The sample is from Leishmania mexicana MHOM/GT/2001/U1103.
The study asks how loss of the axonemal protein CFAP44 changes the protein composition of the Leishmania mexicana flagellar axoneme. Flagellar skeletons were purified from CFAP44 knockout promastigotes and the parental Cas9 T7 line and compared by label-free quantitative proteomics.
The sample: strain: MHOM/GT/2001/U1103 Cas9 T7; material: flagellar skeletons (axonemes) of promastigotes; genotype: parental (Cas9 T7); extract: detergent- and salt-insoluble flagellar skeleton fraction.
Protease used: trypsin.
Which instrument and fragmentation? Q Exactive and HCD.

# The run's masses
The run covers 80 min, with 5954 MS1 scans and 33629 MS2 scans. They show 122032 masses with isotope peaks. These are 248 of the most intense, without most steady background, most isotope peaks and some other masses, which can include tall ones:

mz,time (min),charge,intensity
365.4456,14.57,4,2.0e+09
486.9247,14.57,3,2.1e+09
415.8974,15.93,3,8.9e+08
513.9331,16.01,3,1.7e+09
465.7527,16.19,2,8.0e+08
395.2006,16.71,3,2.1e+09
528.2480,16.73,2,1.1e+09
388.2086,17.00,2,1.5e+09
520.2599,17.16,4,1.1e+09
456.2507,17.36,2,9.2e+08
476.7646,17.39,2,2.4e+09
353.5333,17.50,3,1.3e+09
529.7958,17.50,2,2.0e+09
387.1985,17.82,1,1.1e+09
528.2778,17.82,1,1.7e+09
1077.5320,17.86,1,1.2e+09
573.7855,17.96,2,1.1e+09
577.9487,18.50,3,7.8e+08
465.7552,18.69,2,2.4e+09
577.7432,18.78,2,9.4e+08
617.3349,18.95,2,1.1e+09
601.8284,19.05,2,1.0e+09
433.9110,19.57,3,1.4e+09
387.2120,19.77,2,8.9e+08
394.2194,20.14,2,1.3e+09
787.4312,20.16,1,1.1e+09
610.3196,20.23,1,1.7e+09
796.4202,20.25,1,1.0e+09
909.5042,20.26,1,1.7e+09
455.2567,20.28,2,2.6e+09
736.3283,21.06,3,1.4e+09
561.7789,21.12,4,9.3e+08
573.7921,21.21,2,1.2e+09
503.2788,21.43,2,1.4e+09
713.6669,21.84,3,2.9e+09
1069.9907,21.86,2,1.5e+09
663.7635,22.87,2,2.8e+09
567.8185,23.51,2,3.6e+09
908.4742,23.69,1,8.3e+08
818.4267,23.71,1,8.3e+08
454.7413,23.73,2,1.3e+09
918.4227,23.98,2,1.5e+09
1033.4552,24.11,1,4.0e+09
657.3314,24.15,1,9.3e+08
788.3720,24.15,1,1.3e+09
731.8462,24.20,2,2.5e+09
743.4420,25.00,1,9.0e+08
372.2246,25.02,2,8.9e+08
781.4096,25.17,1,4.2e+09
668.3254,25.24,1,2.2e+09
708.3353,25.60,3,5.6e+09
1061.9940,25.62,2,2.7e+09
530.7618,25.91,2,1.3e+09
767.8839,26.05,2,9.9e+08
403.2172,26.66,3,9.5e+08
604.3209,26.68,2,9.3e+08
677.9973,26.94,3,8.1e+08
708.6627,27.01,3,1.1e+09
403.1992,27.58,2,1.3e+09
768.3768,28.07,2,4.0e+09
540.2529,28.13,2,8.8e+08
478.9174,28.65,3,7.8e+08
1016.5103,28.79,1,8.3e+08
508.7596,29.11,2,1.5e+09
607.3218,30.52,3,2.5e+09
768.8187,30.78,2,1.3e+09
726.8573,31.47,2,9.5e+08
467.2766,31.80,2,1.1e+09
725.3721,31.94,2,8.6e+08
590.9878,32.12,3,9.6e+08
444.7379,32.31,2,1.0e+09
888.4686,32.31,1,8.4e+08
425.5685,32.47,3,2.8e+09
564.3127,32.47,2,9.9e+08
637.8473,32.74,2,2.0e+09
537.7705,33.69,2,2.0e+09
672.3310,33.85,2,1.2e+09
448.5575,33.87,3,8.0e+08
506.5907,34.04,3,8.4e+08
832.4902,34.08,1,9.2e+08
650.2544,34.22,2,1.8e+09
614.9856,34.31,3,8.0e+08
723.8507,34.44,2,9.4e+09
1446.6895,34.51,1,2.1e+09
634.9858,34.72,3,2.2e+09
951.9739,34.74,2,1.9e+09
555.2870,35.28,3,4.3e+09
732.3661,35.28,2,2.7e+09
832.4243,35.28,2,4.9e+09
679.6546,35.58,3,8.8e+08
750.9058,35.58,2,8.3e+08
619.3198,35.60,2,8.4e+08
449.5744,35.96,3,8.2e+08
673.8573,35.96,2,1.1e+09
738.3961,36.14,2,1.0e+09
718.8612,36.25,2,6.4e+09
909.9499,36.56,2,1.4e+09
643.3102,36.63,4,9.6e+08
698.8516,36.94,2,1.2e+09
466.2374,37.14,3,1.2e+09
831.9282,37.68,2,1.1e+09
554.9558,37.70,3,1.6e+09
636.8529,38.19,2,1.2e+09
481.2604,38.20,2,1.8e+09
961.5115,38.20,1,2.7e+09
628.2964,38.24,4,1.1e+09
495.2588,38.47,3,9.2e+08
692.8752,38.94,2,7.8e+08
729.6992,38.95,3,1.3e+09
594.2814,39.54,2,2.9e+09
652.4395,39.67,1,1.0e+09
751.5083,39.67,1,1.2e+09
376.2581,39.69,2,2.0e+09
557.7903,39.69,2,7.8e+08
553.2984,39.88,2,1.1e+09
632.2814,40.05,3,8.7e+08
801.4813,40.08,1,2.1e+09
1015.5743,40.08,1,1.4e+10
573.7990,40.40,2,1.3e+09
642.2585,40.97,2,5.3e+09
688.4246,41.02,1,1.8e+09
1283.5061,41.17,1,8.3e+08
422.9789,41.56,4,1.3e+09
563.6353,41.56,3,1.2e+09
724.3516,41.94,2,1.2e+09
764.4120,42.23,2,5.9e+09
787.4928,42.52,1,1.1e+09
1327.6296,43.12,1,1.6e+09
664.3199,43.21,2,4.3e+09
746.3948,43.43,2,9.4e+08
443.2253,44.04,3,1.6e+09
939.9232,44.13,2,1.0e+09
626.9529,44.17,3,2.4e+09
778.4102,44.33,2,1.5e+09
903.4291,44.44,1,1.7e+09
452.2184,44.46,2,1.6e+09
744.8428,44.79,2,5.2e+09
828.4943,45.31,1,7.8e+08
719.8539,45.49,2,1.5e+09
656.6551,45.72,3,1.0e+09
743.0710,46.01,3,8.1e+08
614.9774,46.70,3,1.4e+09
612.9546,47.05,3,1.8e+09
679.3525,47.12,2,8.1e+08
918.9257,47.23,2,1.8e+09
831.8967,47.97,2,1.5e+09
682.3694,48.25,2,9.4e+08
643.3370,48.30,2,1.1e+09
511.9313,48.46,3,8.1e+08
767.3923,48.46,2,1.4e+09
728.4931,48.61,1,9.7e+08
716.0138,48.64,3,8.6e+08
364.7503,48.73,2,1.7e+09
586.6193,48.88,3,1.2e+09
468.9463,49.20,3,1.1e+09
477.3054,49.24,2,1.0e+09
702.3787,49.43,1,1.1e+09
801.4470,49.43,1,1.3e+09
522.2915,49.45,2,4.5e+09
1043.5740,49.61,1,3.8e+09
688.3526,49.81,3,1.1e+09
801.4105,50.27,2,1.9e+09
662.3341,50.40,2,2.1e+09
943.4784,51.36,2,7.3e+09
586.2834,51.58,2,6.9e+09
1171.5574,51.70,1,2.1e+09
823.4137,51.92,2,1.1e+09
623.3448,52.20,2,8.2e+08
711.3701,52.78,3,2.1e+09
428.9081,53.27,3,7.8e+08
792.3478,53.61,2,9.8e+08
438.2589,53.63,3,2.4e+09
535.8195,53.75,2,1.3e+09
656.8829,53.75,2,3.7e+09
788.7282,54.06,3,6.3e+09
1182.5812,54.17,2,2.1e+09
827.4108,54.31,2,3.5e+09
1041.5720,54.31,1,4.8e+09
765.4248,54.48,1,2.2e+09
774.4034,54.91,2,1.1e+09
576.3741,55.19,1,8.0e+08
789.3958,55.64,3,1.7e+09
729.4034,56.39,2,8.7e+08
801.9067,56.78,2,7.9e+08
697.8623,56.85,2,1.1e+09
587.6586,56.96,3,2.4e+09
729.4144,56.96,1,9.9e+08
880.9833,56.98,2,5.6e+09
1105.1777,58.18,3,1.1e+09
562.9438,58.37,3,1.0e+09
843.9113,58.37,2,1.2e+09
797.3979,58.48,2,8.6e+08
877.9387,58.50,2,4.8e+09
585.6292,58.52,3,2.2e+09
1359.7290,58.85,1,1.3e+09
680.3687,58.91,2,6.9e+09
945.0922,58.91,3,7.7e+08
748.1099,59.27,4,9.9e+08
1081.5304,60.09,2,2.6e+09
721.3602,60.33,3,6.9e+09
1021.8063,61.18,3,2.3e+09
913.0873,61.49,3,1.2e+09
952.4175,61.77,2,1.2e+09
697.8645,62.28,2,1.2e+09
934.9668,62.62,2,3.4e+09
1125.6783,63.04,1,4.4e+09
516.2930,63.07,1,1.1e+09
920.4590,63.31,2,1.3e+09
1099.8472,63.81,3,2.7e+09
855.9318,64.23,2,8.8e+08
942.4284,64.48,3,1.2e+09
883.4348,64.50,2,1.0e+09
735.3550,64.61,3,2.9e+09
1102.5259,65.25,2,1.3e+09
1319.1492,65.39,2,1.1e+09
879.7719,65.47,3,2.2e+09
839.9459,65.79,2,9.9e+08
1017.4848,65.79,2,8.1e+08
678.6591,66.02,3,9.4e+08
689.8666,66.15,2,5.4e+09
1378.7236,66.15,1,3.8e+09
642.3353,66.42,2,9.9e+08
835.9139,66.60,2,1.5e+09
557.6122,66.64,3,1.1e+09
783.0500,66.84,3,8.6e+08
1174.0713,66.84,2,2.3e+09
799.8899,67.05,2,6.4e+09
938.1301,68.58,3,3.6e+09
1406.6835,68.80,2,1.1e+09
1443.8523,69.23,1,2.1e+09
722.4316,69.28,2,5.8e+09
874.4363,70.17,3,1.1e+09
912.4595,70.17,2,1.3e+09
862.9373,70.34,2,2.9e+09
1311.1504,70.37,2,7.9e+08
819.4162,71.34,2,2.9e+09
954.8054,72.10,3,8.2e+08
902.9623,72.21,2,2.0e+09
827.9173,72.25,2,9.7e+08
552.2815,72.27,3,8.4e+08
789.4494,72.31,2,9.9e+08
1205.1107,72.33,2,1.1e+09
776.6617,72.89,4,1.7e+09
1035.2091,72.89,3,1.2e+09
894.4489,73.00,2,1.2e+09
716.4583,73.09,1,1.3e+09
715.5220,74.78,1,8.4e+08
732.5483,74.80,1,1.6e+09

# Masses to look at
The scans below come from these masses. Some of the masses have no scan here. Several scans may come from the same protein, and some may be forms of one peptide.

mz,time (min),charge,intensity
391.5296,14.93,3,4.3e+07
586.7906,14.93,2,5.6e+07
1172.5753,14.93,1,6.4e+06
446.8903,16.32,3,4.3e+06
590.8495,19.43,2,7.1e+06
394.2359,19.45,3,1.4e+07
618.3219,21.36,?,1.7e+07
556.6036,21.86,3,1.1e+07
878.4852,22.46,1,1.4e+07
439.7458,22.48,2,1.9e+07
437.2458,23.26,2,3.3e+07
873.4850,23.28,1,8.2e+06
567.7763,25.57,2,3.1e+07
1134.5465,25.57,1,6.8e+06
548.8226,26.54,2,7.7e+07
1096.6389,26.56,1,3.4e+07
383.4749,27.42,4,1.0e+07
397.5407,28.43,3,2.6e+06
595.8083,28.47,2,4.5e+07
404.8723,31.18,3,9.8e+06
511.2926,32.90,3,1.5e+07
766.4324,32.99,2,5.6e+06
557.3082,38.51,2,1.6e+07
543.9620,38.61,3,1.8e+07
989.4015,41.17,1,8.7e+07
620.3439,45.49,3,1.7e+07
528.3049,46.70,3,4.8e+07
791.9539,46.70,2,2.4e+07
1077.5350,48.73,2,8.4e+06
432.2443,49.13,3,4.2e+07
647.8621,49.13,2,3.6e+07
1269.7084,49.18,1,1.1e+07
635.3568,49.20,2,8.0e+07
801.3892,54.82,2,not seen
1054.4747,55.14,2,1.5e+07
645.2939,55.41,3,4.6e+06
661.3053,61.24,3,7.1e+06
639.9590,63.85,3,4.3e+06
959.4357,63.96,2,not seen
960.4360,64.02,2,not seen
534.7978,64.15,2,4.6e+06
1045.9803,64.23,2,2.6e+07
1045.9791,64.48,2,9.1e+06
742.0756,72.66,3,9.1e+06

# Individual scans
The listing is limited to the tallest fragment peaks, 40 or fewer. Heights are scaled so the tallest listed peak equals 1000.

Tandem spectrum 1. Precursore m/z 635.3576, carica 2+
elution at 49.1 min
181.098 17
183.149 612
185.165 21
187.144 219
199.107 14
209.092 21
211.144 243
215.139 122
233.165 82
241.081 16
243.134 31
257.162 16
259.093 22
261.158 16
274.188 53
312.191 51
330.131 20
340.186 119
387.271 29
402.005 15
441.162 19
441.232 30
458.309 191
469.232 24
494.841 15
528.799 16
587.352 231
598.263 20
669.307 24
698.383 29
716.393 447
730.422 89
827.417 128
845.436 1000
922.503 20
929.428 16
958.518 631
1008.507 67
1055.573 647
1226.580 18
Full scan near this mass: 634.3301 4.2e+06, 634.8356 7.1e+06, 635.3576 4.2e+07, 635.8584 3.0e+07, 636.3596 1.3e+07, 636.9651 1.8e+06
Assigned peaks: 274.188 = y2 +VR, 387.271 = y3 +L, 458.309 = y4 +A, 587.352 = y5 +E, 716.393 = y6 +E, 845.436 = y7 +E, 958.518 = y8 +L, 1055.573 = y9 +P, 215.139 = b2 +IT, 312.191 = b3 +P, 257.162 = y2-NH3, 698.383 = y6-H2O, 187.144 = a2, 181.098 = int TP-H2O, 183.149 = int PL-CO, 199.107 = int TP, 211.144 = int PL, 241.081 = int EE-H2O, 243.134 = int LE, 259.093 = int EE, 330.131 = int EEA, 340.186 = int PLE, 441.232 = int TPLE, 469.232 = int PLEE, 669.307 = int PLEEEA
Ranked matches:
1. ITPLEEEALVR, 99%
From: Uncharacterized protein (LMXM_36_5290, E9ATW3)

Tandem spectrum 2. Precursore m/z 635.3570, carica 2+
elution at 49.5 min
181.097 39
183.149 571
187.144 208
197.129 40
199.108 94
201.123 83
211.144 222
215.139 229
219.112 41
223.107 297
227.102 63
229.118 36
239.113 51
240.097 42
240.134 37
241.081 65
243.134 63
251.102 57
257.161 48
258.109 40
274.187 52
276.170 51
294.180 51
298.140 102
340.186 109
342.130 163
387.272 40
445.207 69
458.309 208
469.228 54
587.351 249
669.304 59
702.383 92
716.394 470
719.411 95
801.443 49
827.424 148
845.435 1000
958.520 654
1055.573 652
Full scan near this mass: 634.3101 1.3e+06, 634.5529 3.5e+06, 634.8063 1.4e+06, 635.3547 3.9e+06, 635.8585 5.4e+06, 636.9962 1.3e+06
Same precursor as scan 1 and at about the same time. Shared peaks include scan 1's y2, y3, y4, y5, y6, y7, y8 and y9.
Assigned peaks: 274.187 = y2 +VR, 387.272 = y3 +L, 458.309 = y4 +A, 587.351 = y5 +E, 294.180 = y5(2+), 716.394 = y6 +E, 845.435 = y7 +E, 958.520 = y8 +L, 1055.573 = y9 +P, 215.139 = b2 +IT, 257.161 = y2-NH3, 827.424 = y7-H2O, 197.129 = b2-H2O, 187.144 = a2, 181.097 = int TP-H2O, 183.149 = int PL-CO, 199.108 = int TP, 211.144 = int PL, 243.134 = int LE, 340.186 = int PLE, 469.228 = int PLEE, 669.304 = int PLEEEA
Ranked matches:
1. ITPLEEEALVR, 99%
From: Uncharacterized protein (LMXM_36_5290, E9ATW3)

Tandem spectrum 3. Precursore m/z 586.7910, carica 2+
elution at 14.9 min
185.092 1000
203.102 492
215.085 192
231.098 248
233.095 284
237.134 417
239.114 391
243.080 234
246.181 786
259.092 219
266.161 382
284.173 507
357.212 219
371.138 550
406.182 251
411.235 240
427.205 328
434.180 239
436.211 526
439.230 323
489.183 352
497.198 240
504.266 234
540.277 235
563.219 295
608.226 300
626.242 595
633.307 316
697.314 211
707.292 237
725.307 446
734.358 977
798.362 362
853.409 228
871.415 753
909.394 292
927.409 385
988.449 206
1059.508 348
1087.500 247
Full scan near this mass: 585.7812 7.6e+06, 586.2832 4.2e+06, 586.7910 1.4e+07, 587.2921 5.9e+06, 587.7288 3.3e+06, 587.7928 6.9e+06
Assigned peaks: 246.181 = y2 +VK, 504.266 = y4 +EE, 633.307 = y5 +E, 734.358 = y6 +T, 871.415 = y7 +H, 436.211 = y7(2+), 203.102 = b2 +TT, 439.230 = b4 +VH, 540.277 = b5 +T, 798.362 = b7 +EE, 927.409 = b8 +E, 357.212 = y3-H2O, 853.409 = y7-H2O, 427.205 = y7-H2O(2+), 185.092 = b2-H2O, 909.394 = b8-H2O, 411.235 = a4, 231.098 = int TE, 237.134 = int VH, 239.114 = int HT, 259.092 = int EE, 489.183 = int TEEE, 497.198 = int HTEE
Ranked matches:
1. TTVHTEEEVK, 99%
From: C2 domain-containing protein (LMXM_33_2540, E9B545)

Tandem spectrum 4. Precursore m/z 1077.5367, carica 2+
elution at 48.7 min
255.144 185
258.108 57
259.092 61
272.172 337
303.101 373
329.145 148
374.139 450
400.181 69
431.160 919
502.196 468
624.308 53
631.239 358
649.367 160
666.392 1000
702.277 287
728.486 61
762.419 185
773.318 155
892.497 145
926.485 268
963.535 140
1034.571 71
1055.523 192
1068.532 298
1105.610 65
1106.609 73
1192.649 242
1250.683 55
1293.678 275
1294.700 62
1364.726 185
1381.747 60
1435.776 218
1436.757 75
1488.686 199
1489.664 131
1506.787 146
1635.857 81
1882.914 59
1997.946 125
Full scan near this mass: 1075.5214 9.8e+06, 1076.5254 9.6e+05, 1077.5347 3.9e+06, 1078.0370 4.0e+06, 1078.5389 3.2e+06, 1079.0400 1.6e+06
Assigned peaks: 272.172 = y2 +PR, 666.392 = y6, 1381.747 = y14, 762.419 = y16(2+) +AA, 926.485 = y20(2+), 303.101 = b2 +(+42.01)-ME, 374.139 = b3 +A, 431.160 = b4 +G, 502.196 = b5 +A, 631.239 = b6 +E, 702.277 = b7 +A, 773.318 = b8 +A, 1488.686 = b16, 1882.914 = b20, 255.144 = y2-NH3, 649.367 = y6-NH3, 892.497 = y8-NH3, 963.535 = y9-NH3, 1034.571 = y10-NH3, 1105.610 = y11-NH3, 1192.649 = y12-NH3, 1293.678 = y13-NH3, 1364.726 = y14-NH3, 1435.776 = y15-NH3, 1506.787 = y16-NH3, 1635.857 = y17-NH3, 1068.532 = precursor-H2O(2+), 258.108 = int EAG, 329.145 = int EAGA, 1106.609 = y11-NH3 isotope
Ranked matches:
1. (+42.01)-MEAGAEAAATSAAASRPPTVPR, 90%
From: asparaginase (LMXM_15_0390, E9AQ41)

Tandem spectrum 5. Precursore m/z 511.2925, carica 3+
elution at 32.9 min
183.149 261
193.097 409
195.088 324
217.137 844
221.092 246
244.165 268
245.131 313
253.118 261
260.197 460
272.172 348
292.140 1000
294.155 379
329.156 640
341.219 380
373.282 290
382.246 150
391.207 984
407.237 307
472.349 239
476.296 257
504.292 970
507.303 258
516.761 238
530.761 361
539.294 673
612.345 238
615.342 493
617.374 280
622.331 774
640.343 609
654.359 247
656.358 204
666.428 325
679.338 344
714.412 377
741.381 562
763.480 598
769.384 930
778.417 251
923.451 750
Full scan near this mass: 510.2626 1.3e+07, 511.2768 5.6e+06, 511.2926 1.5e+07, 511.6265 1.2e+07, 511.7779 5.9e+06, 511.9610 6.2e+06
Assigned peaks: 260.197 = y2 +IK, 373.282 = y3 +I, 472.349 = y4 +V, 666.428 = y6 +GH, 763.480 = y7 +P, 382.246 = y7(2+), 329.156 = b3 +N(+0.98)GR, 539.294 = b5 +PI, 640.343 = b6 +T, 769.384 = b7 +E, 923.451 = b9 +PG, 530.761 = b10(2+) +H, 622.331 = b6-H2O, 612.345 = a6, 292.140 = int PGH, 294.155 = int GHV, 391.207 = int PGHV, 407.237 = int GHVI, 504.292 = int PGHVI, 617.374 = int PGHVII
Ranked matches:
1. N(+0.98)GRPITEPGHVIIK, 98%
From: C2 domain-containing protein (LMXM_33_2540, E9B545)

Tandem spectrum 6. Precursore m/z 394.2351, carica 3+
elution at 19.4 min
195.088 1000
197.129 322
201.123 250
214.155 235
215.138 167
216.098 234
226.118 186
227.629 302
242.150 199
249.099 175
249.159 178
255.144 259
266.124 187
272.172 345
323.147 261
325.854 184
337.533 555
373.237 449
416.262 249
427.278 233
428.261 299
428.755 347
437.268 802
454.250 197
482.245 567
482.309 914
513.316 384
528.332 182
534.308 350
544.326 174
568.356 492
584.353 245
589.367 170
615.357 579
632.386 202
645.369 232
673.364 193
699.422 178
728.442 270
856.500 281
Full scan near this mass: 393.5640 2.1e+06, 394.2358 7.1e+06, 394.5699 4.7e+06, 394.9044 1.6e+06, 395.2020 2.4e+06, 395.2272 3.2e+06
Assigned peaks: 632.386 = y5, 373.237 = y6(2+) +L, 437.268 = y7(2+) +Q, 337.533 = y8(3+) +H, 534.308 = y9(2+) +G, 427.278 = y3-NH3, 528.332 = y4-NH3, 615.357 = y5-NH3, 728.442 = y6-NH3, 856.500 = y7-NH3, 428.261 = y7-H2O(2+), 428.755 = y7-NH3(2+), 323.147 = int GHQ
Ranked matches:
1. LGHQLSTLRR, 90%
From: BILBO1 N-terminal domain-containing protein (LMXM_36_1310, E9ASQ0)

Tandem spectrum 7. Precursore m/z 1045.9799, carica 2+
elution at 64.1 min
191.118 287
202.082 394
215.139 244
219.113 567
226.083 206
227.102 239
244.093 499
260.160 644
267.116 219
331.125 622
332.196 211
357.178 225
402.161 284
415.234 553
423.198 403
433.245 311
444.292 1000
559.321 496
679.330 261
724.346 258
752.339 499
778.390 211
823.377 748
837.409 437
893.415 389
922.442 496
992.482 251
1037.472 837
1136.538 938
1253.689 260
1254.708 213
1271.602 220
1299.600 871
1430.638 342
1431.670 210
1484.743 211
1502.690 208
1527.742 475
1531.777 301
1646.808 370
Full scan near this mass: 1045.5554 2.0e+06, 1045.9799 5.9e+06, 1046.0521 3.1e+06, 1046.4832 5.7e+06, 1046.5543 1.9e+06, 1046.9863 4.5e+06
Assigned peaks: 260.160 = y2 +LQ, 752.339 = b7, 823.377 = b8 +A, 922.442 = b9 +V, 1037.472 = b10 +D, 1136.538 = b11 +V, 1299.600 = b12 +Y, 1430.638 = b13 +M, 724.346 = a7, 1271.602 = a12, 331.125 = int SNE, 357.178 = int NEL, 402.161 = int ASNE, 423.198 = int HAVD
Ranked matches:
1. GSPEMLHAVDVYMASNELQ, 90%
From: C2 domain-containing protein (LMXM_33_2540, E9B545)
Likely co-fragmented peptide: AFITIPPLREDYDDAVVR (2+, m/z 1045.55): 219.113 = b2, 332.196 = b3, 433.245 = b4, 444.292 = y4, 559.321 = y5, 837.409 = y7, 1253.689 = b11, 1531.777 = b13, 1646.808 = b14

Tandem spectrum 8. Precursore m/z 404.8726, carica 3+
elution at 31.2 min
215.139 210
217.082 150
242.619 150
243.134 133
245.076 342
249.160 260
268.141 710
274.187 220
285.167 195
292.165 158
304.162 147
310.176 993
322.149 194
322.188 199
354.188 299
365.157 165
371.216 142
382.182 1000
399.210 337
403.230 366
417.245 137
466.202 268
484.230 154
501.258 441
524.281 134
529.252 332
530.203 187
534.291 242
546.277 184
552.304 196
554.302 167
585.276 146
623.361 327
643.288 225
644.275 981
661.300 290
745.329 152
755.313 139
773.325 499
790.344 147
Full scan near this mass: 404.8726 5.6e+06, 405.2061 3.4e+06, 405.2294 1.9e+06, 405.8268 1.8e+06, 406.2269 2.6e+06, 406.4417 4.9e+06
Assigned peaks: 310.176 = y2 +YK, 552.304 = y4 +EL, 285.167 = b2 +QR, 399.210 = b3 +N, 546.277 = b4 +F, 661.300 = b5 +D, 790.344 = b6 +E, 292.165 = y2-H2O, 534.291 = y4-H2O, 268.141 = b2-NH3, 382.182 = b3-NH3, 529.252 = b4-NH3, 643.288 = b5-H2O, 644.275 = b5-NH3, 322.149 = b5-H2O(2+), 773.325 = b6-NH3, 371.216 = a3, 215.139 = int EL-CO, 217.082 = int DE-CO, 243.134 = int EL, 245.076 = int DE
Ranked matches:
1. QRNFDELYK, 99%
From: Uncharacterized protein (LMXM_36_5290, E9ATW3)

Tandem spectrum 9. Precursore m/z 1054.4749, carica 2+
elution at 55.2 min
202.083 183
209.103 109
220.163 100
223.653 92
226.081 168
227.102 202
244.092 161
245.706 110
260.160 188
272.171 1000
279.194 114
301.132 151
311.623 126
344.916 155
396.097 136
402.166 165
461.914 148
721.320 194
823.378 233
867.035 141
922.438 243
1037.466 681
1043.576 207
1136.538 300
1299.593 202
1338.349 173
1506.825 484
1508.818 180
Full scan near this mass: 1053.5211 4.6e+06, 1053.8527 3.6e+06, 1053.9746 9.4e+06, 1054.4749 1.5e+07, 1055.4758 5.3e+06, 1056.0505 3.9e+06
Assigned peaks: 260.160 = y2 +LQ, 823.378 = b8, 922.438 = b9 +V, 1037.466 = b10 +D, 1136.538 = b11 +V, 1299.593 = b12 +Y
Ranked matches:
1. GSPEMLHAVDVYM(+15.99)ASNELQ as its M+1 isotope, 60%
2. GSPEMLHAVDVYM(+15.99)ASN(+0.98)ELQ, 25%
Either deamidation, or the instrument picked a heavier isotope.
From: C2 domain-containing protein (LMXM_33_2540, E9B545)

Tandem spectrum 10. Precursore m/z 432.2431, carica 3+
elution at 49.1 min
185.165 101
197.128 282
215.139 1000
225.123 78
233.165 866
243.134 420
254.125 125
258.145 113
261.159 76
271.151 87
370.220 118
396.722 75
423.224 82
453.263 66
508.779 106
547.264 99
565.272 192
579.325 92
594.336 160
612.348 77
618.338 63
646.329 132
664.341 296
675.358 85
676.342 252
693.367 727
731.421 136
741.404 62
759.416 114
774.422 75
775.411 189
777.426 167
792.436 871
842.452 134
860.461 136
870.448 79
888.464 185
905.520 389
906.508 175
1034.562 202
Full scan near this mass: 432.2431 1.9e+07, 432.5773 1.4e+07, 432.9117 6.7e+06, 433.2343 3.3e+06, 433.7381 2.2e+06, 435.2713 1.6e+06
Assigned peaks: 423.224 = y3 +FEK, 579.325 = y4 +R, 693.367 = y5 +N, 792.436 = y6 +V, 396.722 = y6(2+), 905.520 = y7 +L, 453.263 = y7(2+), 1034.562 = y8 +E, 261.159 = b2 +FI, 258.145 = y2-H2O, 675.358 = y5-H2O, 676.342 = y5-NH3, 774.422 = y6-H2O, 775.411 = y6-NH3, 508.779 = y8-H2O(2+), 233.165 = a2, 215.139 = int IE-CO, 225.123 = int IE-H2O, 243.134 = int IE, 271.151 = int NR, 370.220 = int VNR, 547.264 = int NRFE
Ranked matches:
1. FIELVNRFEK, 99%
From: C2 domain-containing protein (LMXM_33_2540, E9B545)

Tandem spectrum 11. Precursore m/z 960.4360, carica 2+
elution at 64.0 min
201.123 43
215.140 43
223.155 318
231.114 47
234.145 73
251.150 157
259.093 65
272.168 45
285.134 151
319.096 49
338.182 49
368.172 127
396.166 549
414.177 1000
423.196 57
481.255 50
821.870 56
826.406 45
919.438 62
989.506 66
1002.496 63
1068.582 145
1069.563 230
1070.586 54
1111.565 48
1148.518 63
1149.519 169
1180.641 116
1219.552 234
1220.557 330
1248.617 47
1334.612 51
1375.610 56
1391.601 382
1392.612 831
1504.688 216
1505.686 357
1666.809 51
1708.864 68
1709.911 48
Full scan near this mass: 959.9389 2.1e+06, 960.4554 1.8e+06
Assigned peaks: 338.182 = y2 +YR, 1148.518 = y9, 1219.552 = y10 +A, 1391.601 = y12 +GD, 1504.688 = y13 +I, 414.177 = b3 +EFH, 396.166 = b3-H2O, 423.196 = int HIGD, 1149.519 = y9 isotope, 1220.557 = y10 isotope, 1392.612 = y12 isotope, 1505.686 = y13 isotope
Ranked matches:
1. EFHIGDAC(+57.02)FSMATLYR as its M+2 isotope, 90%
From: C2 domain-containing protein (LMXM_33_2540, E9B545)

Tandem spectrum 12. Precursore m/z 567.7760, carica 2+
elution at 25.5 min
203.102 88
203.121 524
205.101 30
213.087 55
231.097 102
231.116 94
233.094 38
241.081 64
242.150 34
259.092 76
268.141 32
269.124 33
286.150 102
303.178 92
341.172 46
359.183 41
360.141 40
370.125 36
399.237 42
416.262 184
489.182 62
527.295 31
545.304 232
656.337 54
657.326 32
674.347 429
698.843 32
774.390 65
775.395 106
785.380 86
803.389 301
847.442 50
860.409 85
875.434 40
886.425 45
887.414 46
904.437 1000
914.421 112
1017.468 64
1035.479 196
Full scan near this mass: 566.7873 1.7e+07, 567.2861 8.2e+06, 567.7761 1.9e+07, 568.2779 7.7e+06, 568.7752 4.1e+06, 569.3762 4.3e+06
Assigned peaks: 303.178 = y2 +QR, 416.262 = y3 +L, 545.304 = y4 +E, 674.347 = y5 +E, 803.389 = y6 +E, 904.437 = y7 +T, 1035.479 = y8 +M, 231.116 = b2 +VM, 286.150 = y2-NH3, 399.237 = y3-NH3, 527.295 = y4-H2O, 656.337 = y5-H2O, 657.326 = y5-NH3, 785.380 = y6-H2O, 886.425 = y7-H2O, 887.414 = y7-NH3, 1017.468 = y8-H2O, 203.121 = a2, 203.102 = int TE-CO, 205.101 = int MT-CO, 213.087 = int TE-H2O, 231.097 = int TE, 233.094 = int MT, 241.081 = int EE-H2O, 242.150 = int LQ, 259.092 = int EE, 360.141 = int TEE, 489.182 = int TEEE
Ranked matches:
1. VMTEEELQR, 99%
From: Uncharacterized protein (LMXM_36_5290, E9ATW3)

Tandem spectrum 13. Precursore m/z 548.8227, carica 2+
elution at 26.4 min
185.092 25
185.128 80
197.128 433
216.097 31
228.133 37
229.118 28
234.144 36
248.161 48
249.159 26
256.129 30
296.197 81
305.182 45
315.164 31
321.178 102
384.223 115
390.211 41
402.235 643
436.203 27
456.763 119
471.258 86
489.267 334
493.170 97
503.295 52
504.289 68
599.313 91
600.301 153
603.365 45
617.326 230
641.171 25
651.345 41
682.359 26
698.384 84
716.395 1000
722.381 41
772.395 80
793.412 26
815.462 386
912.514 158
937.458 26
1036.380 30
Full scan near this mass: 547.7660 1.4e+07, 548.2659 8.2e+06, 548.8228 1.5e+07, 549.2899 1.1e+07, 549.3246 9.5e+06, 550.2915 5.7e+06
Assigned peaks: 248.161 = y2 +TK, 305.182 = y3 +G, 402.235 = y4 +P, 489.267 = y5 +S, 617.326 = y6 +Q, 716.395 = y7 +V, 815.462 = y8 +V, 912.514 = y9 +P, 456.763 = y9(2+), 185.128 = b2 +IA, 384.223 = y4-H2O, 471.258 = y5-H2O, 599.313 = y6-H2O, 600.301 = y6-NH3, 698.384 = y7-H2O, 185.092 = int SP, 197.128 = int PV, 216.097 = int QS, 228.133 = int VQ, 256.129 = int PGT, 296.197 = int PVV, 315.164 = int VQS
Ranked matches:
1. IAPVVQSPGTK, 99%
From: C2 domain-containing protein (LMXM_33_2540, E9B545)

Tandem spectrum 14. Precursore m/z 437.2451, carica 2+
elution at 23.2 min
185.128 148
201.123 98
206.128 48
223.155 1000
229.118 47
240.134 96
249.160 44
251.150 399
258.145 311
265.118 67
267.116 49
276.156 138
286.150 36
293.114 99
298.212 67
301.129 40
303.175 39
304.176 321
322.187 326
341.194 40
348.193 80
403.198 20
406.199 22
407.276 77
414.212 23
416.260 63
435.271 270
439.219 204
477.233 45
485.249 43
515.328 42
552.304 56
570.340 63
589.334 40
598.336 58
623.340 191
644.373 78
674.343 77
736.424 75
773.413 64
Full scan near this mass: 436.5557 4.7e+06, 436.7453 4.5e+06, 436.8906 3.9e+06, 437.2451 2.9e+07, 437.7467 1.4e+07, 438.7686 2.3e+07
Assigned peaks: 276.156 = y2 +EK, 439.219 = y3 +Y, 552.304 = y4 +L, 623.340 = y5 +A, 736.424 = y6 +I, 251.150 = b2 +HI, 322.187 = b3 +A, 435.271 = b4 +L, 598.336 = b5 +Y, 258.145 = y2-H2O, 304.176 = b3-H2O, 223.155 = a2, 407.276 = a4, 570.340 = a5, 185.128 = int IA, 265.118 = int YE-CO, 293.114 = int YE, 298.212 = int IAL, 348.193 = int ALY, 406.199 = int LYE, 477.233 = int ALYE
Ranked matches:
1. HIALYEK, 99%
From: Uncharacterized protein (LMXM_36_5290, E9ATW3)

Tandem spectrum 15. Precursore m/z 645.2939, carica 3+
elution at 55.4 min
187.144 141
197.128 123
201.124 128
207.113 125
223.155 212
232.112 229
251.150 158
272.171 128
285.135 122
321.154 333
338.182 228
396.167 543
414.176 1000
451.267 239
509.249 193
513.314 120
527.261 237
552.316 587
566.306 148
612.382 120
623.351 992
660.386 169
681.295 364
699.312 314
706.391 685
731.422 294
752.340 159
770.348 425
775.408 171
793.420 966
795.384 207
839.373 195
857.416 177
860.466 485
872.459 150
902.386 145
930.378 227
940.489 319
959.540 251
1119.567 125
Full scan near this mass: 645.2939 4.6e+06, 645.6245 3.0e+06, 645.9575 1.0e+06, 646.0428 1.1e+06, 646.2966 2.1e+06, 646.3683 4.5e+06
Assigned peaks: 338.182 = y2 +YR, 451.267 = y3 +L, 552.316 = y4 +T, 623.351 = y5 +A, 857.416 = y7 +SM(+15.99), 414.176 = b3 +EFH, 527.261 = b4 +I, 699.312 = b6 +GD, 770.348 = b7 +A, 930.378 = b8 +C(+57.02), 321.154 = y2-NH3, 706.391 = y6-CH4SO, 793.420 = y7-CH4SO, 940.489 = y8-CH4SO, 396.167 = b3-H2O, 509.249 = b4-H2O, 681.295 = b6-H2O, 752.340 = b7-H2O, 902.386 = a8, 223.155 = int HI-CO, 251.150 = int HI, 285.135 = int FH
Ranked matches:
1. EFHIGDAC(+57.02)FSM(+15.99)ATLYR, 99%
From: C2 domain-containing protein (LMXM_33_2540, E9B545)

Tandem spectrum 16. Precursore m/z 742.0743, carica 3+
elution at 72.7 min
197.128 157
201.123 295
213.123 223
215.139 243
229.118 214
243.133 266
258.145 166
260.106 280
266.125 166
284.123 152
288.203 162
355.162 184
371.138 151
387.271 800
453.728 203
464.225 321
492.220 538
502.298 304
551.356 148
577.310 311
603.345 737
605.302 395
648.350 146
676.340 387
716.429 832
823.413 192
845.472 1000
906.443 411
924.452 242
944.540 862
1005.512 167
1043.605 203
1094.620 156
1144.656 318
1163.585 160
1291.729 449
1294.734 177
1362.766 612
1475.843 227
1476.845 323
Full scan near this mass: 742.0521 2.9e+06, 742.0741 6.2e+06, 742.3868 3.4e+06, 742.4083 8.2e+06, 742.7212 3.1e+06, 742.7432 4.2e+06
Assigned peaks: 288.203 = y2 +LR, 387.271 = y3 +V, 502.298 = y4 +D, 603.345 = y5 +T, 716.429 = y6 +L, 845.472 = y7 +E, 944.540 = y8 +V, 1043.605 = y9 +V, 1144.656 = y10 +T, 1291.729 = y11 +F, 1362.766 = y12 +A, 1475.843 = y13 +L, 258.145 = b3 +SAV, 1163.585 = b12-H2O, 197.128 = int VP, 201.123 = int TV, 215.139 = int LT, 229.118 = int VE, 243.133 = int EL, 266.125 = int GAH, 284.123 = int PEG, 355.162 = int PEGA, 492.220 = int PEGAH, 605.302 = int PEGAHL, 1476.845 = y13 isotope
Ranked matches:
1. SAVPEGAHLAFTVVELTDVLR, 99%
From: C2 domain-containing protein (LMXM_33_2540, E9B545)

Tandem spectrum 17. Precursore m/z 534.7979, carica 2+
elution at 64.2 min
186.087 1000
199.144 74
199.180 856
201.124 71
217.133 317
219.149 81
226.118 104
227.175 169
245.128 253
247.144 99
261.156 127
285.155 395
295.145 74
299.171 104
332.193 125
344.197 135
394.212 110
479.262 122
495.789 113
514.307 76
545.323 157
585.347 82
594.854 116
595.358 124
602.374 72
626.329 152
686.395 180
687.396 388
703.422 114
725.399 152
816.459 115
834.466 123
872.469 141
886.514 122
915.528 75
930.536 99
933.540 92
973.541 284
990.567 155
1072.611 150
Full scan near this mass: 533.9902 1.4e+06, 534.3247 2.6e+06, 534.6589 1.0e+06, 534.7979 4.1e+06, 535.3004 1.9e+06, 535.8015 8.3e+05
Assigned peaks: 261.156 = y2 +NK, 332.193 = y3 +A, 479.262 = y4 +F, 626.329 = y5 +F, 725.399 = y6 +V, 872.469 = y7 +F, 344.197 = b3 +VPF
Ranked matches:
1. VPFVFFANK, 90%
From: ADP-ribosylation factor-like protein 6 (LMXM_16_1380, E9AQU9)

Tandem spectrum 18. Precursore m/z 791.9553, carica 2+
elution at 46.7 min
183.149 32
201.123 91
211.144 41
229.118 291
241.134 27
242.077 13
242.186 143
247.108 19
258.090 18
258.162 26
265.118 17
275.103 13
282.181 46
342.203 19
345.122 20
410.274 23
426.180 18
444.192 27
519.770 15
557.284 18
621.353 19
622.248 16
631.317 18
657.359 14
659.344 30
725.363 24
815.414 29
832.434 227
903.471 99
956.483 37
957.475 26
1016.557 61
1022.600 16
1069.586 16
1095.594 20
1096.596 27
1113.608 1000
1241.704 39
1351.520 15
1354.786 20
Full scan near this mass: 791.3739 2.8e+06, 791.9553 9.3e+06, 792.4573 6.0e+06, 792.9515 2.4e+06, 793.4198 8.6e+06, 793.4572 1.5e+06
Assigned peaks: 832.434 = y7, 903.471 = y8 +A, 1016.557 = y9 +L, 1113.608 = y10 +P, 1241.704 = y11 +K, 621.353 = y11(2+), 1354.786 = y12 +L, 229.118 = b2 +VE, 342.203 = b3 +L, 1095.594 = b10, 815.414 = y7-NH3, 201.123 = a2, 183.149 = int PL-CO, 211.144 = int PL, 242.186 = int LK, 258.090 = int PC(+57.02), 282.181 = int PLA, 345.122 = int PC(+57.02)S, 410.274 = int KPLA, 444.192 = int PC(+57.02)SV, 1096.596 = b10 isotope
Ranked matches:
1. VELKPLAPC(+57.02)SVITR, 99%
From: Uncharacterized protein (LMXM_36_5290, E9ATW3)

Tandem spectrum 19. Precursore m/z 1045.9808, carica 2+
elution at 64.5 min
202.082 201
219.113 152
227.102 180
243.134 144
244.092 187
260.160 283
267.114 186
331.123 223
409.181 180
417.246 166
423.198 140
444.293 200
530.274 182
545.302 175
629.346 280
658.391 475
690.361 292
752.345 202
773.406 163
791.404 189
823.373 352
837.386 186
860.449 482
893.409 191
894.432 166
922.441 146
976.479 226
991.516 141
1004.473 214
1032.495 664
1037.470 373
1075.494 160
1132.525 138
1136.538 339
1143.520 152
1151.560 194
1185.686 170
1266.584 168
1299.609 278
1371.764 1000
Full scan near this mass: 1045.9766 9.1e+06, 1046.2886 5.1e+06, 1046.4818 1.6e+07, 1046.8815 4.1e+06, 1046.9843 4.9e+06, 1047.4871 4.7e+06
Same precursor as scan 7 and at about the same time. Shared peaks include scan 7's b7, b8, b9, b10, b11, b12 and y2.
Assigned peaks: 260.160 = y2 +LQ, 752.345 = b7, 823.373 = b8 +A, 922.441 = b9 +V, 1037.470 = b10 +D, 1136.538 = b11 +V, 1299.609 = b12 +Y, 243.134 = y2-NH3, 331.123 = int SNE, 423.198 = int HAVD
Ranked matches:
1. GSPEMLHAVDVYMASNELQ, 90%
From: C2 domain-containing protein (LMXM_33_2540, E9B545)

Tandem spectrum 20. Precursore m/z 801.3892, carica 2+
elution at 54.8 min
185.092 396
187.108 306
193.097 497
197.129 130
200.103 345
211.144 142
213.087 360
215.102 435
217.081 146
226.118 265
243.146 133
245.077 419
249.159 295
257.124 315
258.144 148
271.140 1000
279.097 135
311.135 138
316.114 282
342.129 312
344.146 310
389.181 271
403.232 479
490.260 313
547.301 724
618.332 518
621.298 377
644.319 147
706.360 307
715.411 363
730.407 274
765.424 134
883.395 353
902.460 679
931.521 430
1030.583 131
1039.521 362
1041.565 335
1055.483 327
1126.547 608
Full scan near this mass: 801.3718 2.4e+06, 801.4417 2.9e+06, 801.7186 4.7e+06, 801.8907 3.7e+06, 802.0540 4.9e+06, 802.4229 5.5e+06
Assigned peaks: 403.232 = y4, 490.260 = y5 +S, 621.298 = y6 +M, 883.395 = y8 +FD, 1055.483 = y10 +TA, 271.140 = b3 +GNV, 258.144 = y2-NH3, 243.146 = a3, 257.124 = int GAQ
Ranked matches:
1. GNVYITAFDMSGAQK, 90%
From: ADP-ribosylation factor-like protein 6 (LMXM_16_1380, E9AQU9)
Likely co-fragmented peptide: VDEAQAVYDTALSHGDVVEVER (3+, m/z 801.39): 215.102 = b2, 344.146 = b3, 730.407 = y6, 902.460 = y8, 1039.521 = y9, 1126.547 = y10

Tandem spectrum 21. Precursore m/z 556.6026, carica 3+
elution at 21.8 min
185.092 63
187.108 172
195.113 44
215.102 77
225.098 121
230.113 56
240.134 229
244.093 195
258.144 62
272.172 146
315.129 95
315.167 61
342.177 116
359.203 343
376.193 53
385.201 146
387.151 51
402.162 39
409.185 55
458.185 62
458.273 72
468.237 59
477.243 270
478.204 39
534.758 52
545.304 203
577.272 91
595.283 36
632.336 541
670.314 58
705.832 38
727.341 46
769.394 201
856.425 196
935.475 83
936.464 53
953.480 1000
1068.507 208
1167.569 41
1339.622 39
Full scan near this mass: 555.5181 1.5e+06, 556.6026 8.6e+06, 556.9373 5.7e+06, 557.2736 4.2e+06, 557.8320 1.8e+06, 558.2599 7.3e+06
Assigned peaks: 359.203 = y3 +PSR, 458.273 = y4 +V, 545.304 = y5 +S, 632.336 = y6 +S, 769.394 = y7 +H, 385.201 = y7(2+), 856.425 = y8 +S, 953.480 = y9 +P, 477.243 = y9(2+), 1068.507 = y10 +D, 534.758 = y10(2+), 1167.569 = y11 +V, 1339.622 = y13 +GD, 670.314 = y13(2+), 705.832 = y14(2+) +A, 187.108 = b2 +VS, 258.144 = b3 +A, 342.177 = y3-NH3, 376.193 = y7-H2O(2+), 935.475 = y9-H2O, 468.237 = y9-H2O(2+), 240.134 = b3-H2O, 185.092 = int PS, 215.102 = int DV, 225.098 = int SH, 230.113 = int SAA, 244.093 = int AGD, 315.129 = int AAGD, 387.151 = int GDVD, 409.185 = int PSHS, 595.283 = int PSHSSV
Ranked matches:
1. VSAAGDVDPSHSSVPSR, 99%
From: BILBO1 N-terminal domain-containing protein (LMXM_36_1310, E9ASQ0)

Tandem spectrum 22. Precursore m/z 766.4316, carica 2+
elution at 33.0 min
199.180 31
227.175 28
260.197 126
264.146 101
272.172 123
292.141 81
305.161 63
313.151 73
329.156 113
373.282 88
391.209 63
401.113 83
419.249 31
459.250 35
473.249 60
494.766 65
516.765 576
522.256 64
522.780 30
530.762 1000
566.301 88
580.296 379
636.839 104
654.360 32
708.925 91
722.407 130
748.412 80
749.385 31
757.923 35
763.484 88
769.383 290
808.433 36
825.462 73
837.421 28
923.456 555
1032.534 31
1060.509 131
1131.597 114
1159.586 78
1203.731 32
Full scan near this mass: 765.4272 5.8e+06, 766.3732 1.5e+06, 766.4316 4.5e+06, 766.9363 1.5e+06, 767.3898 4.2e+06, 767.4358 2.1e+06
The same neutral mass as scan 5, at another charge and at about the same time. Recurring here: that scan's b3, b7, b9, b10(2+), y2, y3 and y7.
Assigned peaks: 260.197 = y2 +IK, 373.282 = y3 +I, 763.484 = y7, 708.925 = y13(2+), 329.156 = b3 +N(+0.98)GR, 769.383 = b7, 923.456 = b9 +PG, 1060.509 = b10 +H, 530.762 = b10(2+), 1159.586 = b11 +V, 580.296 = b11(2+), 636.839 = b12(2+) +I, 522.256 = b10-NH3(2+), 1131.597 = a11, 757.923 = precursor-NH3(2+), 199.180 = int II-CO, 227.175 = int II, 292.141 = int PGH, 391.209 = int PGHV
Ranked matches:
1. N(+0.98)GRPITEPGHVIIK, 98%
From: C2 domain-containing protein (LMXM_33_2540, E9B545)

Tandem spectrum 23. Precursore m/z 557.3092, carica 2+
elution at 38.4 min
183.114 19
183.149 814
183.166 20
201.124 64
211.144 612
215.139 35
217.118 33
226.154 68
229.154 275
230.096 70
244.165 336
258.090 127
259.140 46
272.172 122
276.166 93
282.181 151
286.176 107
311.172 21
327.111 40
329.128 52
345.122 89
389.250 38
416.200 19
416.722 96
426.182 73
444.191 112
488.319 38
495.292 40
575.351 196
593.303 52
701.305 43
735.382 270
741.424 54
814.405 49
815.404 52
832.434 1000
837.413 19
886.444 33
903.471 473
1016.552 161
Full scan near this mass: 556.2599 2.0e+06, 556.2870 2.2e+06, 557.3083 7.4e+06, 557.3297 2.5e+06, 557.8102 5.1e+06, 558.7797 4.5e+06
Compared with scan 18, this peptide measures about 469.29 Da lighter. Shared peaks include scan 18's y7, y8 and y9.
Assigned peaks: 276.166 = y2 +TR, 389.250 = y3 +I, 488.319 = y4 +V, 575.351 = y5 +S, 735.382 = y6 +C(+57.02), 832.434 = y7 +P, 416.722 = y7(2+), 903.471 = y8 +A, 1016.552 = y9 +L, 211.144 = b2 +PL, 282.181 = b3 +A, 259.140 = y2-NH3, 815.404 = y7-NH3, 886.444 = y8-NH3, 183.149 = a2, 215.139 = int IT, 230.096 = int PC(+57.02)-CO, 258.090 = int PC(+57.02), 327.111 = int PC(+57.02)S-H2O, 329.128 = int APC(+57.02), 345.122 = int PC(+57.02)S, 444.191 = int PC(+57.02)SV
Ranked matches:
1. PLAPC(+57.02)SVITR, 99%
From: Uncharacterized protein (LMXM_36_5290, E9ATW3)

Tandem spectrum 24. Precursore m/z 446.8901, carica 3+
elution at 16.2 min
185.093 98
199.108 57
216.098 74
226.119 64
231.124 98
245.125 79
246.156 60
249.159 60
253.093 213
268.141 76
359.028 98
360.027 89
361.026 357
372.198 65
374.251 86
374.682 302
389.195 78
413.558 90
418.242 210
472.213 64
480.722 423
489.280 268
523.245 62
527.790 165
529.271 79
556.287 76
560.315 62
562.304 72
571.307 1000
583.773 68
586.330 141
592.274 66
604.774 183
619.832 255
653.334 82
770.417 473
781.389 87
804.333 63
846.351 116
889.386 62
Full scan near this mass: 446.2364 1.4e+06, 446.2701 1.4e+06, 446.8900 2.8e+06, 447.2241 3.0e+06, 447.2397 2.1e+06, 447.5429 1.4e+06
Assigned peaks: 562.304 = b4, 889.386 = y7-NH3, 523.245 = y8-NH3(2+), 604.774 = y9-NH3(2+), 249.159 = a2
Ranked matches:
1. LYREGMERER, 55%
2. something unlisted, 45%
From: Uncharacterized protein (LMXM_36_5290, E9ATW3), if the peptide is right
Likely co-fragmented peptide: TPSQRPSPAGVSR (3+, m/z 447.24): 199.108 = b2, 418.242 = y4, 489.280 = y5, 586.330 = y6, 770.417 = y8

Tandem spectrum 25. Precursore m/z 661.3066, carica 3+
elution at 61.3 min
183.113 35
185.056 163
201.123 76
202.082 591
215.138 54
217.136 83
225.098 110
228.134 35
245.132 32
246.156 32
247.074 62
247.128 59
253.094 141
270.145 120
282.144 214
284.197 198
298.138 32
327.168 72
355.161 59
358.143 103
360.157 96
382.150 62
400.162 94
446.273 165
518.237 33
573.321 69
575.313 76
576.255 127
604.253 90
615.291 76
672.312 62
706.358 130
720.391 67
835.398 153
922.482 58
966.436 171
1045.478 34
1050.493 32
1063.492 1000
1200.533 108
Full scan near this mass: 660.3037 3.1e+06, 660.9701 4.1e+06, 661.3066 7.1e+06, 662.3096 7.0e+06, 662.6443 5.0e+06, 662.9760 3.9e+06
Assigned peaks: nothing assigned
Ranked matches: unassigned

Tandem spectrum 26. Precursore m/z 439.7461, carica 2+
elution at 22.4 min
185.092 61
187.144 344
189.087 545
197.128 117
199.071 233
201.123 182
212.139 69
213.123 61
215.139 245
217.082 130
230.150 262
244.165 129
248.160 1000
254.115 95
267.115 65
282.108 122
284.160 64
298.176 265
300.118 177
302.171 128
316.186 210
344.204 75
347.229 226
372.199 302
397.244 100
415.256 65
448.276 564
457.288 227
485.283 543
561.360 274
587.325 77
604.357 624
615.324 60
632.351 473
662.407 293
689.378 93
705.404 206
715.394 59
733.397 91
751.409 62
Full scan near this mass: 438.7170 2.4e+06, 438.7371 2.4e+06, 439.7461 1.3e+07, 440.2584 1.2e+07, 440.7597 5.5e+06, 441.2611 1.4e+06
Assigned peaks: 248.160 = y2 +TK, 347.229 = y3 +V, 448.276 = y4 +T, 561.360 = y5 +I, 662.407 = y6 +T, 217.082 = b2 +DT, 230.150 = y2-H2O, 199.071 = b2-H2O, 300.118 = b3-H2O, 189.087 = a2, 187.144 = int TI-CO, 197.128 = int TI-H2O, 201.123 = int TV, 215.139 = int TI, 284.160 = int TVT-H2O, 298.176 = int TTI-H2O, 302.171 = int TVT, 316.186 = int TTI, 415.256 = int TITV
Ranked matches:
1. DTTITVTK, 99%
From: Uncharacterized protein (LMXM_36_5290, E9ATW3)
Likely co-fragmented peptide: RNTLFTK (2+, m/z 440.26): 372.199 = b3, 485.283 = b4, 632.351 = b5, 733.397 = b6

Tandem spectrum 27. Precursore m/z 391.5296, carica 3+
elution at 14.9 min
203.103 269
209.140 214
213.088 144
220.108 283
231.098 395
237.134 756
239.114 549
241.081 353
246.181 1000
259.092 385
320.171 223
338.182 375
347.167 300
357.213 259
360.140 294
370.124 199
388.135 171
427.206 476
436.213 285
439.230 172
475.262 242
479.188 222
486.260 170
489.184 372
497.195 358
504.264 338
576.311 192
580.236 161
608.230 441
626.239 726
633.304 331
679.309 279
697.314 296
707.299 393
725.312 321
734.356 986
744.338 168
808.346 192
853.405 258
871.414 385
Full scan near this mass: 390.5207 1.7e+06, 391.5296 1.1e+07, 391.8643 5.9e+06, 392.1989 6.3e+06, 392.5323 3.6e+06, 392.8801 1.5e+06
The same neutral mass as scan 3, in a different charge state and at about the same time. Shared peaks include that scan's b2, b4, y2, y4, y5, y6, y7 and y7(2+).
Assigned peaks: 246.181 = y2 +VK, 504.264 = y4 +EE, 633.304 = y5 +E, 734.356 = y6 +T, 871.414 = y7 +H, 436.213 = y7(2+), 203.103 = b2 +TT, 439.230 = b4 +VH, 357.213 = y3-H2O, 486.260 = y4-H2O, 853.405 = y7-H2O, 427.206 = y7-H2O(2+), 320.171 = int TVH-H2O, 338.182 = int TVH, 360.140 = int TEE, 370.124 = int EEE-H2O, 388.135 = int EEE, 489.184 = int TEEE, 497.195 = int HTEE
Ranked matches:
1. TTVHTEEEVK, 90%
From: C2 domain-containing protein (LMXM_33_2540, E9B545)

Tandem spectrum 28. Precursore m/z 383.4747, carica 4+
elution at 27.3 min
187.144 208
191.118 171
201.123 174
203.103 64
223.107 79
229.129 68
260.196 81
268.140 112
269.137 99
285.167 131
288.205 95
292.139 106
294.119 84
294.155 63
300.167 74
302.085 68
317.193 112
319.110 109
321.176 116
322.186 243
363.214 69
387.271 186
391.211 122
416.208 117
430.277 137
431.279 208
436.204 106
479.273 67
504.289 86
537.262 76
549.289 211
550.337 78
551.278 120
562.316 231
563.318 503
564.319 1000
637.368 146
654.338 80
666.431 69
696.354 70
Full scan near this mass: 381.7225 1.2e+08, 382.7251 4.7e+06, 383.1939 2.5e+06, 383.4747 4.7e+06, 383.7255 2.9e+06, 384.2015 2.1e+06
Assigned peaks: 260.196 = y2 +IK, 187.144 = y3(2+) +I, 666.431 = y6 +GHV
Ranked matches:
1. NGRPITEPGHVIIK, 60%
2. something unlisted, 40%
From: C2 domain-containing protein (LMXM_33_2540, E9B545), if the peptide is right

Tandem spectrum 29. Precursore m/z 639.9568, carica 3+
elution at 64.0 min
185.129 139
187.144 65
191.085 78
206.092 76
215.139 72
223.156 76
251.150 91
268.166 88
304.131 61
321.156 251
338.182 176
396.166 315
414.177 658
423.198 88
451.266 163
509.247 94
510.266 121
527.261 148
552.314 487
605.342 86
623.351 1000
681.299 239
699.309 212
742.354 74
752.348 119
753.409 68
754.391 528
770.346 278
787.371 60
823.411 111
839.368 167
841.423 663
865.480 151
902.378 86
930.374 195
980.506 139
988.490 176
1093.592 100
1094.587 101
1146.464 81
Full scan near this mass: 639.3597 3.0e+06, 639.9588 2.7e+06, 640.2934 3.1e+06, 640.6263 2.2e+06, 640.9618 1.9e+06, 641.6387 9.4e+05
Against scan 15, this peptide measures about 16.01 Da lighter. The peaks in common include that scan's b4, b6, b7, b8, y2, y3, y4 and y5. Shifted by that mass: scan 15's y7 to 841.423.
Assigned peaks: 338.182 = y2 +YR, 451.266 = y3 +L, 552.314 = y4 +T, 623.351 = y5 +A, 754.391 = y6 +M, 841.423 = y7 +S, 988.490 = y8 +F, 414.177 = b3 +EFH, 527.261 = b4 +I, 699.309 = b6 +GD, 770.346 = b7 +A, 930.374 = b8 +C(+57.02), 321.156 = y2-NH3, 605.342 = y5-H2O, 823.411 = y7-H2O, 396.166 = b3-H2O, 509.247 = b4-H2O, 681.299 = b6-H2O, 1146.464 = b10-H2O, 742.354 = a7, 902.378 = a8, 187.144 = int TL-CO, 215.139 = int TL, 223.156 = int HI-CO, 251.150 = int HI, 304.131 = int MAT, 423.198 = int HIGD
Ranked matches:
1. EFHIGDAC(+57.02)FSMATLYR, 99%
From: C2 domain-containing protein (LMXM_33_2540, E9B545)
Likely co-fragmented peptide: LALDLEIATYR (2+, m/z 639.36): 185.129 = b2, 510.266 = y4, 865.480 = y7, 980.506 = y8, 1093.592 = y9

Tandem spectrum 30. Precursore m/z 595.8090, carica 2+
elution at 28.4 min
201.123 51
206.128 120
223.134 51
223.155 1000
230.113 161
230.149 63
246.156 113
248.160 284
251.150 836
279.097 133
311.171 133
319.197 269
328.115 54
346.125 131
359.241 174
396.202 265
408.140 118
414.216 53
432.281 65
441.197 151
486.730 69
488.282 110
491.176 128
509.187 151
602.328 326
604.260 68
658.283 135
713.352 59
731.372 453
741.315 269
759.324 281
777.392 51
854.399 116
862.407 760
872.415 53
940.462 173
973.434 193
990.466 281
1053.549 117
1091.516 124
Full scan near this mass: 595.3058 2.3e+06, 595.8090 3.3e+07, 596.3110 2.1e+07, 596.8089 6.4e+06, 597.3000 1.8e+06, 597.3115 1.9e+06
Assigned peaks: 248.160 = y2 +TK, 319.197 = y3 +A, 432.281 = y4 +L, 777.392 = y7 +DET, 940.462 = y8 +Y, 1053.549 = y9 +L, 251.150 = b2 +HL, 414.216 = b3 +Y, 658.283 = b5 +DE, 759.324 = b6 +T, 872.415 = b7 +L, 230.149 = y2-H2O, 396.202 = b3-H2O, 741.315 = b6-H2O, 854.399 = b7-H2O, 223.155 = a2, 279.097 = int YD, 328.115 = int DET-H2O, 346.125 = int DET, 408.140 = int YDE, 509.187 = int YDET
Ranked matches:
1. HLYDETLATK, 99%
From: Uncharacterized protein (LMXM_36_5290, E9ATW3)
Likely co-fragmented peptide: VTQMENELAR (2+, m/z 595.80): 201.123 = b2, 246.156 = y2, 359.241 = y3, 488.282 = y4, 602.328 = y5, 731.372 = y6, 862.407 = y7, 990.466 = y8, 1091.516 = y9

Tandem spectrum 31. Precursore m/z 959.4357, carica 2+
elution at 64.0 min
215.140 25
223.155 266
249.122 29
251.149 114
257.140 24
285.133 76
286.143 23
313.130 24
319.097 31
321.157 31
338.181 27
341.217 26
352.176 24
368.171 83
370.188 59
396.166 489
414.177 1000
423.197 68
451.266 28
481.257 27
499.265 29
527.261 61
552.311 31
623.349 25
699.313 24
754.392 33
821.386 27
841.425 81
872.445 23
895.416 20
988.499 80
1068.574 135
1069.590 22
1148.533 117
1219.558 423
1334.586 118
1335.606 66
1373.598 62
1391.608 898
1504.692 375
Same neutral mass as scan 29, at another charge and at about the same time. Recurring here: scan 29's b6, y2, y3, y4, y5, y6, y7 and y8.
Assigned peaks: 338.181 = y2 +YR, 451.266 = y3 +L, 552.311 = y4 +T, 623.349 = y5 +A, 754.392 = y6 +M, 841.425 = y7 +S, 988.499 = y8 +F, 1148.533 = y9 +C(+57.02), 1219.558 = y10 +A, 1334.586 = y11 +D, 1391.608 = y12 +G, 1504.692 = y13 +I, 821.386 = y14(2+) +H, 414.177 = b3 +EFH, 527.261 = b4 +I, 699.313 = b6 +GD, 321.157 = y2-NH3, 1373.598 = y12-H2O, 396.166 = b3-H2O, 249.122 = a2, 499.265 = a4, 215.140 = int TL, 223.155 = int HI-CO, 251.149 = int HI, 257.140 = int FH-CO, 285.133 = int FH, 423.197 = int HIGD
Ranked matches:
1. EFHIGDAC(+57.02)FSMATLYR, 99%
From: C2 domain-containing protein (LMXM_33_2540, E9B545)

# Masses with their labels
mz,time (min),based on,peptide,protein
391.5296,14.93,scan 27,TTVHTEEEVK,C2 domain-containing protein (E9B545)
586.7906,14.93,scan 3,TTVHTEEEVK,C2 domain-containing protein (E9B545)
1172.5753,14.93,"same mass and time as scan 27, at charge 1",TTVHTEEEVK,C2 domain-containing protein (E9B545)
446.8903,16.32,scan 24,LYREGMERER (uncertain),"Uncharacterized protein (E9ATW3), if the peptide is right"
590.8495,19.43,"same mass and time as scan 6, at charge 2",LGHQLSTLRR,BILBO1 N-terminal domain-containing protein (E9ASQ0)
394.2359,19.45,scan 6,LGHQLSTLRR,BILBO1 N-terminal domain-containing protein (E9ASQ0)
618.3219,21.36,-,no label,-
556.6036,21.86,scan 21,VSAAGDVDPSHSSVPSR,BILBO1 N-terminal domain-containing protein (E9ASQ0)
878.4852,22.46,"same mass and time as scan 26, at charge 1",DTTITVTK,Uncharacterized protein (E9ATW3)
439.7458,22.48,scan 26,DTTITVTK,Uncharacterized protein (E9ATW3)
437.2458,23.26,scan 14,HIALYEK,Uncharacterized protein (E9ATW3)
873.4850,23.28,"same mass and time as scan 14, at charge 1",HIALYEK,Uncharacterized protein (E9ATW3)
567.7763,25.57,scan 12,VMTEEELQR,Uncharacterized protein (E9ATW3)
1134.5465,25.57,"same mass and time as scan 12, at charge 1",VMTEEELQR,Uncharacterized protein (E9ATW3)
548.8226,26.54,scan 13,IAPVVQSPGTK,C2 domain-containing protein (E9B545)
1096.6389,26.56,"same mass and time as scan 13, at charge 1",IAPVVQSPGTK,C2 domain-containing protein (E9B545)
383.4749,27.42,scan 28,NGRPITEPGHVIIK (uncertain),"C2 domain-containing protein (E9B545), if the peptide is right"
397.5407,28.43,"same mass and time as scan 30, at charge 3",HLYDETLATK,Uncharacterized protein (E9ATW3)
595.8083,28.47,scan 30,HLYDETLATK,Uncharacterized protein (E9ATW3)
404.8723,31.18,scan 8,QRNFDELYK,Uncharacterized protein (E9ATW3)
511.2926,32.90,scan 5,N(+0.98)GRPITEPGHVIIK,C2 domain-containing protein (E9B545)
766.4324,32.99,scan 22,N(+0.98)GRPITEPGHVIIK,C2 domain-containing protein (E9B545)
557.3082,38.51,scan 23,PLAPC(+57.02)SVITR,Uncharacterized protein (E9ATW3)
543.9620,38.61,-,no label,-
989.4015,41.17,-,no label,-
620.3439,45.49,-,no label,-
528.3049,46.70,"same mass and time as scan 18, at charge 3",VELKPLAPC(+57.02)SVITR,Uncharacterized protein (E9ATW3)
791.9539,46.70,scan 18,VELKPLAPC(+57.02)SVITR,Uncharacterized protein (E9ATW3)
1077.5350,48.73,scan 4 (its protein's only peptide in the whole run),(+42.01)-MEAGAEAAATSAAASRPPTVPR,asparaginase (E9AQ41) (rests on one peptide)
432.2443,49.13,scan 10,FIELVNRFEK,C2 domain-containing protein (E9B545)
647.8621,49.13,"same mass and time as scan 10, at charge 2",FIELVNRFEK,C2 domain-containing protein (E9B545)
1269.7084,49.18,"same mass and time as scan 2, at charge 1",ITPLEEEALVR,Uncharacterized protein (E9ATW3)
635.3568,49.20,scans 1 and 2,ITPLEEEALVR,Uncharacterized protein (E9ATW3)
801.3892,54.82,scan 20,GNVYITAFDMSGAQK,ADP-ribosylation factor-like protein 6 (E9AQU9)
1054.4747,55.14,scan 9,GSPEMLHAVDVYM(+15.99)ASNELQ as its M+1 isotope (uncertain),C2 domain-containing protein (E9B545)
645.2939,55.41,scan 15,EFHIGDAC(+57.02)FSM(+15.99)ATLYR,C2 domain-containing protein (E9B545)
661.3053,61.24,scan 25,no label,-
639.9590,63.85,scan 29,EFHIGDAC(+57.02)FSMATLYR,C2 domain-containing protein (E9B545)
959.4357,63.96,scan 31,EFHIGDAC(+57.02)FSMATLYR,C2 domain-containing protein (E9B545)
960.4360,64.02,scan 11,EFHIGDAC(+57.02)FSMATLYR as its M+2 isotope,C2 domain-containing protein (E9B545)
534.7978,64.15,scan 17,VPFVFFANK,ADP-ribosylation factor-like protein 6 (E9AQU9)
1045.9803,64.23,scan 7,GSPEMLHAVDVYMASNELQ,C2 domain-containing protein (E9B545)
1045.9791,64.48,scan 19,GSPEMLHAVDVYMASNELQ,C2 domain-containing protein (E9B545)
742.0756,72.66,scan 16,SAVPEGAHLAFTVVELTDVLR,C2 domain-containing protein (E9B545)

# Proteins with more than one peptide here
- Scans 1, 2, 8, 12, 14, 18, 23, 26 and 30: 8 peptides of Uncharacterized protein (LMXM_36_5290, E9ATW3). These scans cover residues 13-21, 34-47, 83-120 and 157-163 of its 195 residues. Scan 24 may belong here too.
- Scans 3, 5, 7, 9, 10, 11, 13, 15, 16, 19, 22, 27, 29 and 31: 7 peptides of C2 domain-containing protein (LMXM_33_2540, E9B545). These scans cover residues 690-724, 775-790, 797-807, 827-836 and 841-869 of its 869 residues. Scan 28 may belong here too.
- Scans 6 and 21: 2 peptides of BILBO1 N-terminal domain-containing protein (LMXM_36_1310, E9ASQ0). These scans cover residues 149-165 and 182-191 of its 257 residues.
- Scans 17 and 20: 2 peptides of ADP-ribosylation factor-like protein 6 (LMXM_16_1380, E9AQU9). These scans cover residues 51-65 and 113-121 of its 182 residues.